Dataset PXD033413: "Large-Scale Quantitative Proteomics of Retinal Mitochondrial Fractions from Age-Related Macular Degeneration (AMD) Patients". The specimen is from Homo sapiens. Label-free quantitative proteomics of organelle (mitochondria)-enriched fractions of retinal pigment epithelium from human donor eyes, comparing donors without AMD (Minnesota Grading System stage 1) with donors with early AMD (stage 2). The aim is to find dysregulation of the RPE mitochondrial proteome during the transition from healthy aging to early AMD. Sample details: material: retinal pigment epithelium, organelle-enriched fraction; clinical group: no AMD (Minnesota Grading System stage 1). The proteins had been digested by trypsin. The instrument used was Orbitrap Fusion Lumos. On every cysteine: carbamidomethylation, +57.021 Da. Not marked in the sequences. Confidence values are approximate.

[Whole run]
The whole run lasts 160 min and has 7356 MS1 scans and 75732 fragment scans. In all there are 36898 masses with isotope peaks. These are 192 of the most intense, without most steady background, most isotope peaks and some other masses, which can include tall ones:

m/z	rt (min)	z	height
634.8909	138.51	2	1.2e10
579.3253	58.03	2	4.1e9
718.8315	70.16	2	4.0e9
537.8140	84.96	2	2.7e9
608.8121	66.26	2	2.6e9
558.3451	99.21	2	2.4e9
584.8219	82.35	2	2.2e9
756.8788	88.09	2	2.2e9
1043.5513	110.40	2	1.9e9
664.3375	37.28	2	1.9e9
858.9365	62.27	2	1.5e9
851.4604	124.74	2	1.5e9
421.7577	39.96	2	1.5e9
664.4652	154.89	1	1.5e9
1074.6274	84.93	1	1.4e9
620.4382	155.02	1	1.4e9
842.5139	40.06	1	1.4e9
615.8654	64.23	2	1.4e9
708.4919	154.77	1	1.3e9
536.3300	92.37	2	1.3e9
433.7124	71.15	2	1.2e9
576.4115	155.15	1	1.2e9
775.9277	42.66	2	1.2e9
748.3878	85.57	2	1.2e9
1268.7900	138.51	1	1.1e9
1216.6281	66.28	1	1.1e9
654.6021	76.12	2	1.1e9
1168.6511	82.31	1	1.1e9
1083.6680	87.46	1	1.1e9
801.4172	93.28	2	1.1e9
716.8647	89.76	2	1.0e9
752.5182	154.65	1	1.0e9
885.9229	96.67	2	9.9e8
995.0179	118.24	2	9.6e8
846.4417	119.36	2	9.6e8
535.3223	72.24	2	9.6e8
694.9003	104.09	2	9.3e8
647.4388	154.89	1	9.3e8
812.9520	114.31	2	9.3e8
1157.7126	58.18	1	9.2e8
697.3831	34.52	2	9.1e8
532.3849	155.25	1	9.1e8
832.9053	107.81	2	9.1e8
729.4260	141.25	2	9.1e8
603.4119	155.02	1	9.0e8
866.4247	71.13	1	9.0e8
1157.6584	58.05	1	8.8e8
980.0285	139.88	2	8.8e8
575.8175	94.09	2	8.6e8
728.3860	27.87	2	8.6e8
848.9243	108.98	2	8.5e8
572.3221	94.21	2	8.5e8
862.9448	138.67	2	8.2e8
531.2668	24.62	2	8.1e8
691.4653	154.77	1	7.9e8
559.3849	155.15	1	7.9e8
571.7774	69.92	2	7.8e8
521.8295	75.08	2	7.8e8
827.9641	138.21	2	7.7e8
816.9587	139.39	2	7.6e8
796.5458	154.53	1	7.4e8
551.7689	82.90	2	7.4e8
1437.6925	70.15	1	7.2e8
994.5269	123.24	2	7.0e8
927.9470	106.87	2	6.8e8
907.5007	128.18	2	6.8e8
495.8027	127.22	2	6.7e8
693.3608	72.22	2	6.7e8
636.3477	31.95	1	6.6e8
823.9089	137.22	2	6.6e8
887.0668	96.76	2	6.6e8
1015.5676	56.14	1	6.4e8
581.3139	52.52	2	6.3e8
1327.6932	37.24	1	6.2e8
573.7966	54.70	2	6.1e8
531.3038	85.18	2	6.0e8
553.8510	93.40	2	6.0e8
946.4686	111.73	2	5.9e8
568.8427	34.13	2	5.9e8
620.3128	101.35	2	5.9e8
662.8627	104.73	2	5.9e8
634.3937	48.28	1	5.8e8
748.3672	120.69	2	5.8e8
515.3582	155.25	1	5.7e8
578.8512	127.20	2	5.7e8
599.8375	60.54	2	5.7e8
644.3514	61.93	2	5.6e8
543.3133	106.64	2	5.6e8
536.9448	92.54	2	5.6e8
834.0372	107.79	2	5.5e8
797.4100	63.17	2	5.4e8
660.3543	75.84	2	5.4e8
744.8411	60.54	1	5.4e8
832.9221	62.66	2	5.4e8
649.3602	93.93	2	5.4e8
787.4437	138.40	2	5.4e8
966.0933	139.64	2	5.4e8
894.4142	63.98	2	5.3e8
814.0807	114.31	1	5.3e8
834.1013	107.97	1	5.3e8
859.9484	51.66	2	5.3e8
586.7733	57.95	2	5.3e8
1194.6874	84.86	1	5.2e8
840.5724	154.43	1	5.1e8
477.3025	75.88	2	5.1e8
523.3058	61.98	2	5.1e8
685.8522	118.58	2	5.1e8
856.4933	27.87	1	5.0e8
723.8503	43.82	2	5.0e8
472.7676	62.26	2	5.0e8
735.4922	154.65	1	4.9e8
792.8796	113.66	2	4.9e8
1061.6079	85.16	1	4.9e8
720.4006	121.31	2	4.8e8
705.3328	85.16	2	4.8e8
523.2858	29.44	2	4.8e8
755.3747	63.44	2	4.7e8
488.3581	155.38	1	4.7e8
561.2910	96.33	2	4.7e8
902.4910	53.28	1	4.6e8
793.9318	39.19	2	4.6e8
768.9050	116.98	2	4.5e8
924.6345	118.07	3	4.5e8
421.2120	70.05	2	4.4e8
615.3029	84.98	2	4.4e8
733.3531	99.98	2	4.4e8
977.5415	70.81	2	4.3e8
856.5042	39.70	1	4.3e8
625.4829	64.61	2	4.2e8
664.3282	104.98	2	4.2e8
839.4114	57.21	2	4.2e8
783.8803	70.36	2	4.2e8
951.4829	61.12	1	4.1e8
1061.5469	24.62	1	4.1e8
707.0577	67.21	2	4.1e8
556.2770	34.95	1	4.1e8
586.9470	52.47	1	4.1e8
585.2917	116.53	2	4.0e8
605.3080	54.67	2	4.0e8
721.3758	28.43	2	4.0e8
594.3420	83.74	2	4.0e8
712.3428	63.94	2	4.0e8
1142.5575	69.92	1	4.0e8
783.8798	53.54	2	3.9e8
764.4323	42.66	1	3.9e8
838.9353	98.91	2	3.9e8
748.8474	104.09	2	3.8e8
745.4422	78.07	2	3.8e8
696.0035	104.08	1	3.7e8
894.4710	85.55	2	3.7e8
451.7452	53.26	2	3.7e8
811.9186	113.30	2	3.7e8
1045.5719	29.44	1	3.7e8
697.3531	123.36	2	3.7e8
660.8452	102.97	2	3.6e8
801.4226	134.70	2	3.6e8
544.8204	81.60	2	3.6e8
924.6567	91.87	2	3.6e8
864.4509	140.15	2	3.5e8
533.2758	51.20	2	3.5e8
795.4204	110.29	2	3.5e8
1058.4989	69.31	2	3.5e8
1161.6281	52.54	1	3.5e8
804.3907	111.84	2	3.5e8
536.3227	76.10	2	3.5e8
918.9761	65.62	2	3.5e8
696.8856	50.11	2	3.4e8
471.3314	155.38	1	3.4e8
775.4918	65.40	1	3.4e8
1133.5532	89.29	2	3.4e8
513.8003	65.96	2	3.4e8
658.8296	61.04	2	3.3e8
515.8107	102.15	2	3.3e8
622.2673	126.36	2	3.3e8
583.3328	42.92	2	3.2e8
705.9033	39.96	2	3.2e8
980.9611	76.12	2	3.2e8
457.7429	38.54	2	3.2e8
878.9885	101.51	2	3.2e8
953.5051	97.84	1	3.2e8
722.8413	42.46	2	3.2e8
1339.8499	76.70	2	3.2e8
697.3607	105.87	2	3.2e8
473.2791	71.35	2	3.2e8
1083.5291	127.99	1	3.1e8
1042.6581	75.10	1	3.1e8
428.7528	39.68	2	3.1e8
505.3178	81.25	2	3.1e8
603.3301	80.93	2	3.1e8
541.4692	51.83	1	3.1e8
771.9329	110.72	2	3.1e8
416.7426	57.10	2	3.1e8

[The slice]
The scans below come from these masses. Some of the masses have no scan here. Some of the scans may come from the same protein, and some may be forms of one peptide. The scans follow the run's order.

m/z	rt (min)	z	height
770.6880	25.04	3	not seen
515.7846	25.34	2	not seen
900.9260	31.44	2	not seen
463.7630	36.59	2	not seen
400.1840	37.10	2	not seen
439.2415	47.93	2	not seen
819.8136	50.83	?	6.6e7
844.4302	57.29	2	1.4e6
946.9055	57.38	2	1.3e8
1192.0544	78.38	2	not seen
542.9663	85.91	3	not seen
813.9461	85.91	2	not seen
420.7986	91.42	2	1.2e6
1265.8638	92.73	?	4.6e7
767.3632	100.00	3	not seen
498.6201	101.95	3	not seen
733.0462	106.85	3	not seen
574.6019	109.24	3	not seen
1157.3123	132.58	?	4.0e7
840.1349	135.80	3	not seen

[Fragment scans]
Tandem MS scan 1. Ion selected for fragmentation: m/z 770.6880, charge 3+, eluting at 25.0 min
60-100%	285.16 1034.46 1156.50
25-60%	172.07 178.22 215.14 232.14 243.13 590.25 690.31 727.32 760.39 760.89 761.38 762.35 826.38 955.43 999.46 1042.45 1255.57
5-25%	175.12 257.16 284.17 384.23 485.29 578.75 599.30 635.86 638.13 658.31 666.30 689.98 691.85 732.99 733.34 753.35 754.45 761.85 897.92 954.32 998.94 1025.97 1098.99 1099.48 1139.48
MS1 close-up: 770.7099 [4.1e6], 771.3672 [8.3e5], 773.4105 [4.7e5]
Ions assigned: y18++ = 1034.46, y2 = 232.14, a2 = 215.14, b2 = 243.13, y13++ iso1 = 760.89, y13++ = 760.39, y16++ = 955.43, y15++ = 897.92, y17++ = 998.94, y17+++ = 666.30, y1 = 175.12, y19++ = 1098.99, y19+++ = 732.99, y12++ = 691.85, y4 = 485.29
Candidate: LEASDCDHQQNSPTLERPGR [very high, 99%]
Protein: Nicotinamide/nicotinic acid mononucleotide adenylyltransferase 1 (NMNAT1, Q9HAN9)

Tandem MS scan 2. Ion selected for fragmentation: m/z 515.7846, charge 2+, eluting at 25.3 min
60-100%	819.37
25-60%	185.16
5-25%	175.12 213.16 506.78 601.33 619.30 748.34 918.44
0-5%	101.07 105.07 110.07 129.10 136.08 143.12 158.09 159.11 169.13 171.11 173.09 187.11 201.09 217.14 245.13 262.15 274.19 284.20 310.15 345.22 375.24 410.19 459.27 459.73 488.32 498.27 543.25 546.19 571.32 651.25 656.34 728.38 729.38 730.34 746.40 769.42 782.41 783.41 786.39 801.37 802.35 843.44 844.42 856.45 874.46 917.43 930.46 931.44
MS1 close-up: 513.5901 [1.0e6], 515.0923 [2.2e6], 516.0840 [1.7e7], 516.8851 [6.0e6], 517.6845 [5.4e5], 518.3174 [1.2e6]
Ions assigned: p-H2O++ = 506.78, y1 = 175.12, y6 = 746.40, y2 = 262.15, b6 = 769.42, y6-NH3 = 729.38, b7 = 856.45, b5 = 656.34, y2-NH3 = 245.13, y4 = 488.32, y3 = 375.24, b4 = 543.25, y6-H2O = 728.38, a1 = 101.07, y1-NH3 = 158.09
Candidate: QREELLSR [very high, 99%]
Protein: Golgi SNAP receptor complex member 2 (GOSR2, O14653)

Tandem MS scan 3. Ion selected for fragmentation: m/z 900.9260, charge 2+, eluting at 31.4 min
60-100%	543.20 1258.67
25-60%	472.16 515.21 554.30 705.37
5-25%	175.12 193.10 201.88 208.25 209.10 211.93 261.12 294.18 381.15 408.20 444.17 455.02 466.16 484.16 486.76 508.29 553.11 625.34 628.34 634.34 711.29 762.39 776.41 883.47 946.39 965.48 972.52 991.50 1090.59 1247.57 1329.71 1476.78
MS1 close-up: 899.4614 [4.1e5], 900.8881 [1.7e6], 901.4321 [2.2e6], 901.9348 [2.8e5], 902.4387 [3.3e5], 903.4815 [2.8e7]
Ions assigned: y11 = 1258.67, b5 = 543.20, y4 = 554.30, b4 = 472.16, a5 = 515.21, b12 = 1247.57, a4 = 444.17, y12 = 1329.71, y8 = 991.50, int(PAVTQH) = 634.34, y2 = 294.18, y5 = 625.34, int(HA) = 209.10, int(PY) = 261.12, y6 = 762.39, int(PYF) = 408.20, b7 = 711.29, y9 = 1090.59
Candidate: SSCHAPAVTQHAPYFK [very high, 99%]
Protein: Thioredoxin-dependent peroxide reductase, mitochondrial (PRDX3, P30048)

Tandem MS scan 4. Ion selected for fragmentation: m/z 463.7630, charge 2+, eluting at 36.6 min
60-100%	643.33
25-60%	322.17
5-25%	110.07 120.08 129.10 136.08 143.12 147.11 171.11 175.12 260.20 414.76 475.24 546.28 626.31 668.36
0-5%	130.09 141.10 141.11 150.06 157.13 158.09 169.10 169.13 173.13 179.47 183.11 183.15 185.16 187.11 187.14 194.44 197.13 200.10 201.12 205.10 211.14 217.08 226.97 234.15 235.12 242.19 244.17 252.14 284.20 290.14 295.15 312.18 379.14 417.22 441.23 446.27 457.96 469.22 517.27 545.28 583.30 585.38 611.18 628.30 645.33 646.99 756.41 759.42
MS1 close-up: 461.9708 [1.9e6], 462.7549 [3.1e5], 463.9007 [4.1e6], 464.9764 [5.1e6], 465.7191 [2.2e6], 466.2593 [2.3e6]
Ions assigned: y5 = 643.33, y5++ = 322.17, y4 = 546.28, y1 = 175.12, a2 = 143.12, y3 = 475.24, b2 = 171.11, immonium H = 110.07, immonium Y = 136.08, y5-NH3 = 626.31, y6 = 756.41, int(PA-CO) = 141.10, int(PA) = 169.10, int(PAYH) = 469.22, y2 = 312.18, int(IP-CO) = 183.15, b3 = 284.20, y2-NH3 = 295.15, y1-NH3 = 158.09, int(IP) = 211.14
Candidate: GLIPAYHR [very high, 99%]
Protein: Nicotinamide/nicotinic acid mononucleotide adenylyltransferase 1 (NMNAT1, Q9HAN9)

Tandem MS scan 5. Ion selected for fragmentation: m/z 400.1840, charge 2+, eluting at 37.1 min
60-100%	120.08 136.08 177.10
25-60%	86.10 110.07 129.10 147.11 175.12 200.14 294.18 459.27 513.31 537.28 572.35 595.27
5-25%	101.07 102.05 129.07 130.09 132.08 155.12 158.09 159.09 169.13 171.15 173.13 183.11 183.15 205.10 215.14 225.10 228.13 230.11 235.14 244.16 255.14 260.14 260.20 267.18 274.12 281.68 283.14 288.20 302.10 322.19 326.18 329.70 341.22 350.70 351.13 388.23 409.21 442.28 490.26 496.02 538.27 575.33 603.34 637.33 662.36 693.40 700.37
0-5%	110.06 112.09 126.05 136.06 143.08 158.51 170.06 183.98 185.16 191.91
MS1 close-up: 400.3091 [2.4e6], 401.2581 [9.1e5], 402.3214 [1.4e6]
Ions assigned: immonium F = 120.08, a2 = 177.10, y5 = 595.27, y1-H2O = 129.10, y1 = 147.11, y2 = 294.18, int(GED) = 302.10, y1-NH3 = 130.09, y3 = 409.21, b2 = 205.10, immonium E = 102.05
Candidate: GFGEDFK [high, 90%]
Protein: Beta-hexosaminidase subunit alpha (HEXA, P06865)

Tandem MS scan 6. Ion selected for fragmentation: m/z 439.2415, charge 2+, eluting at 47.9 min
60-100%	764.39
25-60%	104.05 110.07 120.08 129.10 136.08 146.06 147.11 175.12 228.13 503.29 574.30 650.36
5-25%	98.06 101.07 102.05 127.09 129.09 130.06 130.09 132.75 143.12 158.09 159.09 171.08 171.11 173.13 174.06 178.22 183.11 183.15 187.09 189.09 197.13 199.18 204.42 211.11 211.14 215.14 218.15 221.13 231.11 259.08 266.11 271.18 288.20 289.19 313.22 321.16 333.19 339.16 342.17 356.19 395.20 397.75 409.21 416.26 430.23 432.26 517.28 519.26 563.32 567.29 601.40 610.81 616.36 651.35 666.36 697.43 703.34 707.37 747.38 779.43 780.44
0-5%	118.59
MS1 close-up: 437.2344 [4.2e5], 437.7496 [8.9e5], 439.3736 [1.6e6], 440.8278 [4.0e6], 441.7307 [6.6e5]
Ions assigned: y7 = 764.39, immonium F = 120.08, y5 = 650.36, y1-H2O = 129.10, y1 = 147.11, b3 = 228.13, y3 = 409.21, y6 = 707.37, a2 = 143.12, y1-NH3 = 130.09, b2 = 171.11, y7-NH3 = 747.38, b6 = 616.36, immonium Q = 101.07, int(GGLQ) = 356.19, y4-H2O = 519.26, p-H2O++ = 430.23
Candidate: LGGLQFDK [very high, 99%]
Protein: Conserved oligomeric Golgi complex subunit 4 (COG4, Q9H9E3)

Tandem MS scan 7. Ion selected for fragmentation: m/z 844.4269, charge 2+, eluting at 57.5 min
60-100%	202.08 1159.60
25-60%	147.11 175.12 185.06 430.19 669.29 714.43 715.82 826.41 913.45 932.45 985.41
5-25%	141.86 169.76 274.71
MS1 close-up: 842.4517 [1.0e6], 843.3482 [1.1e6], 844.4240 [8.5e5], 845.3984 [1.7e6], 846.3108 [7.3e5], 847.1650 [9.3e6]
Ions assigned: b2 = 202.08, y10 = 1159.60, b4 = 430.19, y1 = 147.11, b2-NH3 = 185.06
Candidate: SNIDVNINSQEEVVK [high, 90%]
Protein: Band 4.1-like protein 5 (EPB41L5, Q9HCM4)

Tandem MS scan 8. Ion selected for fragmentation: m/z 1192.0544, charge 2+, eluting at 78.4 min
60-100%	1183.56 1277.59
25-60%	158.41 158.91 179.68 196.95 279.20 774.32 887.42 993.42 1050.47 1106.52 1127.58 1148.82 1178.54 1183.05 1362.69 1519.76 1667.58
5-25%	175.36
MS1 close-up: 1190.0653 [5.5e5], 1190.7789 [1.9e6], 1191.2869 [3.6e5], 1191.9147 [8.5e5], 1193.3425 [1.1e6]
Ions assigned: p-NH3++ = 1183.56, b10 = 1277.59, b12 = 1519.76, y9 = 993.42, b8 = 1050.47, b9 = 1178.54, y10 = 1106.52, p-H2O++ = 1183.05, b7 = 887.42, b6 = 774.32
Candidate: ERETEELYQVIEGQNDTMAK [high, 90%]
Protein: Isoform 13 of Myomegalin (PDE4DIP, Q5VU43-13) (or a close relative)

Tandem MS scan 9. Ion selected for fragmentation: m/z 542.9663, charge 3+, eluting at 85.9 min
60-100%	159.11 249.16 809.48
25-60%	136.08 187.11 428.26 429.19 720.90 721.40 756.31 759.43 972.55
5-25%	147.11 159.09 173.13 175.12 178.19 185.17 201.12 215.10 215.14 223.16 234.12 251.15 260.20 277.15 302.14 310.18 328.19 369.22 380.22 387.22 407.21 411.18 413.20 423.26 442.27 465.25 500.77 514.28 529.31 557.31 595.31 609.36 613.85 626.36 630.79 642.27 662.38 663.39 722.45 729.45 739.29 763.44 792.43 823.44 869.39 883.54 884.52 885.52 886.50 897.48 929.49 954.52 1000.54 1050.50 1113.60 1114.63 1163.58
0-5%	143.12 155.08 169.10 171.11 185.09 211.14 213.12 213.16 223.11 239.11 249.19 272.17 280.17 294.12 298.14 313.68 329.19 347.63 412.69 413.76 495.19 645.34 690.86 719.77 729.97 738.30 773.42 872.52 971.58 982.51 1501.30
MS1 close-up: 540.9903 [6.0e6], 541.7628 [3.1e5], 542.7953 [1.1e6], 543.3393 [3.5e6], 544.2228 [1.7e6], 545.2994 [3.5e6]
Ions assigned: a2 = 159.11, y13++ iso1 = 721.40, y13++ = 720.90, b2 = 187.11, y1 = 147.11, y8 = 929.49, y9 = 1000.54, y11++ = 613.85, int(DVL) = 328.19, y7 = 792.43, b6-H2O = 609.36, y12++ = 663.39, y2 = 260.20, b3 = 302.14, y10++ = 557.31, y9++ = 500.77, y8++ = 465.25, b5 = 514.28, y10 = 1113.60, y9-H2O = 982.51, b2-H2O = 169.10
Candidate: SVDVLLAHCTASLIK [very high, 99%]
Protein: Anion exchange transporter (SLC26A7, Q8TE54)

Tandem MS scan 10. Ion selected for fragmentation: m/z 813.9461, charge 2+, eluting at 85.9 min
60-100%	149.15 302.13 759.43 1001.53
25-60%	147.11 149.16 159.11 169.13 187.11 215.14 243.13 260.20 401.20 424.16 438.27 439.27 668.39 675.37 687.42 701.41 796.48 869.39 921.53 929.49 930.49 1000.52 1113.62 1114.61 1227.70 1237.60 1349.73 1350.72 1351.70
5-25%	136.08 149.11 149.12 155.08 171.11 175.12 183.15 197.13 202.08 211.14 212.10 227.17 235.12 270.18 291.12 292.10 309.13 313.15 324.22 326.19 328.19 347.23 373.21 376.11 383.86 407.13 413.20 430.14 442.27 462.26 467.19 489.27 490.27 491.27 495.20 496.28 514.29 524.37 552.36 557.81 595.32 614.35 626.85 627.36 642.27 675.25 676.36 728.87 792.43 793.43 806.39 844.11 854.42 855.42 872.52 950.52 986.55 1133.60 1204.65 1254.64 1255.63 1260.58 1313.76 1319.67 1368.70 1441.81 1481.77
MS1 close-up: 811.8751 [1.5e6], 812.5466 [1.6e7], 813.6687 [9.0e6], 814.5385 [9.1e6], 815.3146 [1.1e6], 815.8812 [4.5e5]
Same neutral mass as scan 9, in a different charge state and at about the same time. Recurring here: scan 9's b3, b5, y1, y2, y7, y8, y9 and y10.
Ions assigned: b3 = 302.13, y1 = 147.11, b4 = 401.20, b2 = 187.11, a2 = 159.11, y9 = 1000.52, y10 = 1113.62, y8 = 929.49, y2 = 260.20, a4 = 373.21, b5 = 514.29, y7 = 792.43, b5-H2O = 496.28, int(DVL) = 328.19, b12 = 1254.64, b6 = 627.36
Candidate: SVDVLLAHCTASLIK [very high, 99%]
Protein: Anion exchange transporter (SLC26A7, Q8TE54)

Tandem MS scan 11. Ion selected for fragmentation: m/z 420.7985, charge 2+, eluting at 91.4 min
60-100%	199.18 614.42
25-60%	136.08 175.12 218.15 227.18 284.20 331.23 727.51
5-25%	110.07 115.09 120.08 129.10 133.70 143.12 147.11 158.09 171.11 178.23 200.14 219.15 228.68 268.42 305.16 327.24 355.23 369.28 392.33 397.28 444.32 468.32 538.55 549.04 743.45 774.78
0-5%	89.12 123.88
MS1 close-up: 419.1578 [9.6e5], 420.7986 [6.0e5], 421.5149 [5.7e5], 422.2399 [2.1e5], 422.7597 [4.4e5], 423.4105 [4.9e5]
Ions assigned: a2 = 199.18, y6 = 614.42, b3 = 284.20, y3 = 331.23, y7 = 727.51, y2 = 218.15, b2 = 227.18, b4 = 397.28, y1-H2O = 129.10, int(LG) = 171.11, y4 = 444.32, y1 = 147.11, int(LG-CO) = 143.12, a4 = 369.28, y2-H2O = 200.14
Candidate: LLGIILAK [very high, 99%]
Protein: HEAT repeat-containing protein 5A (HEATR5A, Q86XA9)

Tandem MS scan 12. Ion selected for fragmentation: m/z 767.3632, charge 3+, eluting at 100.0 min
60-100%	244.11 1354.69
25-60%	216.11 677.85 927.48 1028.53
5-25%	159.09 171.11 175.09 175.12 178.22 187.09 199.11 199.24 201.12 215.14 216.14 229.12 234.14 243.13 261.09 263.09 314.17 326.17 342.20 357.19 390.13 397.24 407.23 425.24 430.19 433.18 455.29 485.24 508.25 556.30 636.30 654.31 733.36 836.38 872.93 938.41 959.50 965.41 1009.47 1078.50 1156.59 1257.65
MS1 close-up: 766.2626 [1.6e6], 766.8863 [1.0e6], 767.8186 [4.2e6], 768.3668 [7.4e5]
Ions assigned: b2 = 244.11, y12 = 1354.69, y9 = 1028.53, y8 = 927.48, y12++ = 677.85, a2 = 216.11, int(LE) = 243.13, b3 = 357.19, y1 = 175.12, y4 = 556.30, y10 = 1156.59, immonium W = 159.09, int(LEA) = 314.17, y13-H2O++ = 733.36, int(LE-CO) = 215.14, int(MEE) = 390.13, int(PTQTG) = 485.24, int(ME) = 261.09, y11 = 1257.65, int(PT-CO) = 171.11, int(PT) = 199.11
Candidate: GWLEAMEEPTQTGSNLHMLR [high, 90%]
Protein: Cullin-associated NEDD8-dissociated protein 2 (CAND2, O75155)

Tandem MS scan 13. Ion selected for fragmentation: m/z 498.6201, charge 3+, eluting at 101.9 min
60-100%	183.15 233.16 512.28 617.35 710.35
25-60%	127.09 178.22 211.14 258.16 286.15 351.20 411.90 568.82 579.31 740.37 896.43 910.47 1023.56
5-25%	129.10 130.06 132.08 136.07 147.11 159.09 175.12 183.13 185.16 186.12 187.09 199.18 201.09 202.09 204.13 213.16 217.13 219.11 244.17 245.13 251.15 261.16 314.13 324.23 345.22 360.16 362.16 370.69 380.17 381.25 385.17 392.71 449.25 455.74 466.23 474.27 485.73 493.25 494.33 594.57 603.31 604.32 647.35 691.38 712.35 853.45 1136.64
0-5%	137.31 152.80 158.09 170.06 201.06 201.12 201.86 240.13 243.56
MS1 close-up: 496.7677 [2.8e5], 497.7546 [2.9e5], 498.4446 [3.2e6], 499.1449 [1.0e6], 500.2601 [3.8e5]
Ions assigned: y11++ = 617.35, y9++ = 512.28, a2 = 233.16, y8 = 910.47, y9 = 1023.56, y11+++ = 411.90, y10++ = 568.82, y6 = 740.37, y8++ = 455.74, y6++ = 370.69, y5 = 603.31, b2 = 261.16, y4 = 474.27, y7 = 853.45, int(PLLG) = 381.25, y3 = 345.22, int(PLL) = 324.23, y10 = 1136.64, int(PLLGL) = 494.33, y1 = 175.12, y1-NH3 = 158.09
Candidate: IFPLLGLHEEGLR [very high, 99%]
Protein: Conserved oligomeric Golgi complex subunit 4 (COG4, Q9H9E3)
Probable second peptide in the scan: VWMIDFGK (2+), giving y1 = 147.11, y2 = 204.13, b2 = 286.15, y3 = 351.20, y4 = 466.23, y5 = 579.31, y6 = 710.35, y7 = 896.43

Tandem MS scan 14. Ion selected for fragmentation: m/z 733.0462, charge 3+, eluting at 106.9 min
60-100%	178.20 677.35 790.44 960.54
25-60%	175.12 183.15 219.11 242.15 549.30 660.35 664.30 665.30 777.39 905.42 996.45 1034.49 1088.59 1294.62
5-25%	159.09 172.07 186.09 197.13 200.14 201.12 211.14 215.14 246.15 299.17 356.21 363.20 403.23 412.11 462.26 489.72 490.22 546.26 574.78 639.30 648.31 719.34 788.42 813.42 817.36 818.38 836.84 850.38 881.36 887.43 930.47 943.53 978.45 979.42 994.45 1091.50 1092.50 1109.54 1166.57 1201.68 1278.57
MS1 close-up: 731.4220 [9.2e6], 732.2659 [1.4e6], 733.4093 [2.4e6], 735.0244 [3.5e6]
Ions assigned: y6 = 677.35, y7 = 790.44, y9 = 960.54, y5 = 549.30, b8 = 996.45, y10 = 1088.59, y1 = 175.12, int(IQ) = 242.15, b11 = 1294.62, b8-NH3 = 979.42, y3 = 363.20, b8-H2O = 978.45, b9 = 1109.54, a2 = 200.14, b9-NH3 = 1092.50, b7-NH3 = 850.38, b6-NH3 = 719.34, b8-H2O++ = 489.72, b9-H2O = 1091.50, b11-NH3++ = 639.30, y9-NH3 = 943.53, int(IQG) = 299.17, y11 = 1201.68, y4 = 462.26, b9-H2O++ = 546.26, int(QG) = 186.09
Candidate: QVLEHEMEIQGLLQSVSTR [very high, 99%]
Protein: Isoform 13 of Myomegalin (PDE4DIP, Q5VU43-13) (or a close relative)

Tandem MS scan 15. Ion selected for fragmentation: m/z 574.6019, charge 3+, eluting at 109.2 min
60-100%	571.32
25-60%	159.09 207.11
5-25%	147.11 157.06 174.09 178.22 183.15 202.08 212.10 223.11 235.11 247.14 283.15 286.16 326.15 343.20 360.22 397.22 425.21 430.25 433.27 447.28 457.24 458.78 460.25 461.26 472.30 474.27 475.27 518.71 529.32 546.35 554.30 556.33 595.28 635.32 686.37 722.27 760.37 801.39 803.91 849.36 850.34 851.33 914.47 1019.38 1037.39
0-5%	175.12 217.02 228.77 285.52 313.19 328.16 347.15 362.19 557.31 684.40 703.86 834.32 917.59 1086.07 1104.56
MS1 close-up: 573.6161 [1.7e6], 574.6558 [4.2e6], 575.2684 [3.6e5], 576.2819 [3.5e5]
Ions assigned: none
Candidate: no reliable match

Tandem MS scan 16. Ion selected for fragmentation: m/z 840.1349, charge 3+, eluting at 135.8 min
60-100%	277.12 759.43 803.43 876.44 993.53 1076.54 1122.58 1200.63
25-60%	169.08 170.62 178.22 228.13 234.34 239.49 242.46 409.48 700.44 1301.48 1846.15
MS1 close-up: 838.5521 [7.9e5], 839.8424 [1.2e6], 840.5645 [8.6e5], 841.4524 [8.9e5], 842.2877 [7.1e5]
Ions assigned: none
Candidate: none found

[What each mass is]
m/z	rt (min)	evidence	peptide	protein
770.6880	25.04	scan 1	LEASDCDHQQNSPTLERPGR	NMNAT1
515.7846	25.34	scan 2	QREELLSR	GOSR2
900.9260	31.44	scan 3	SSCHAPAVTQHAPYFK	PRDX3
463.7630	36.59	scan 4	GLIPAYHR	NMNAT1
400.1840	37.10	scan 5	GFGEDFK	HEXA
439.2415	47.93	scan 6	LGGLQFDK	COG4
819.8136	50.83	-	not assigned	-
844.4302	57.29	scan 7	SNIDVNINSQEEVVK	EPB41L5
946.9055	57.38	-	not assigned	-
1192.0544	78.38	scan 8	ERETEELYQVIEGQNDTMAK	PDE4DIP (or a close relative)
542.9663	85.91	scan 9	SVDVLLAHCTASLIK	SLC26A7
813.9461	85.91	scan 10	SVDVLLAHCTASLIK	SLC26A7
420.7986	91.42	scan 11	LLGIILAK	HEATR5A
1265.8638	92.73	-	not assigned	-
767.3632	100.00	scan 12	GWLEAMEEPTQTGSNLHMLR	CAND2
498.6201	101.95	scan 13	IFPLLGLHEEGLR	COG4
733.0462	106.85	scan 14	QVLEHEMEIQGLLQSVSTR	PDE4DIP (or a close relative)
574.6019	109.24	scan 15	not assigned	-
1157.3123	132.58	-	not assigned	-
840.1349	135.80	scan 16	not assigned	-

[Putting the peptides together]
- Scans 1 and 4: 2 peptides of Nicotinamide/nicotinic acid mononucleotide adenylyltransferase 1 (NMNAT1, Q9HAN9). These scans cover residues 59-66 and 106-125 of its 279 residues.
- Scans 6 and 13: 2 peptides of Conserved oligomeric Golgi complex subunit 4 (COG4, Q9H9E3). These scans cover residues 221-233 and 699-706 of its 785 residues.
- Scans 8 and 14: 2 peptides of Isoform 13 of Myomegalin (PDE4DIP, Q5VU43-13). These scans cover residues 457-476 and 800-818 of its 1116 residues. Each could also come from a close relative.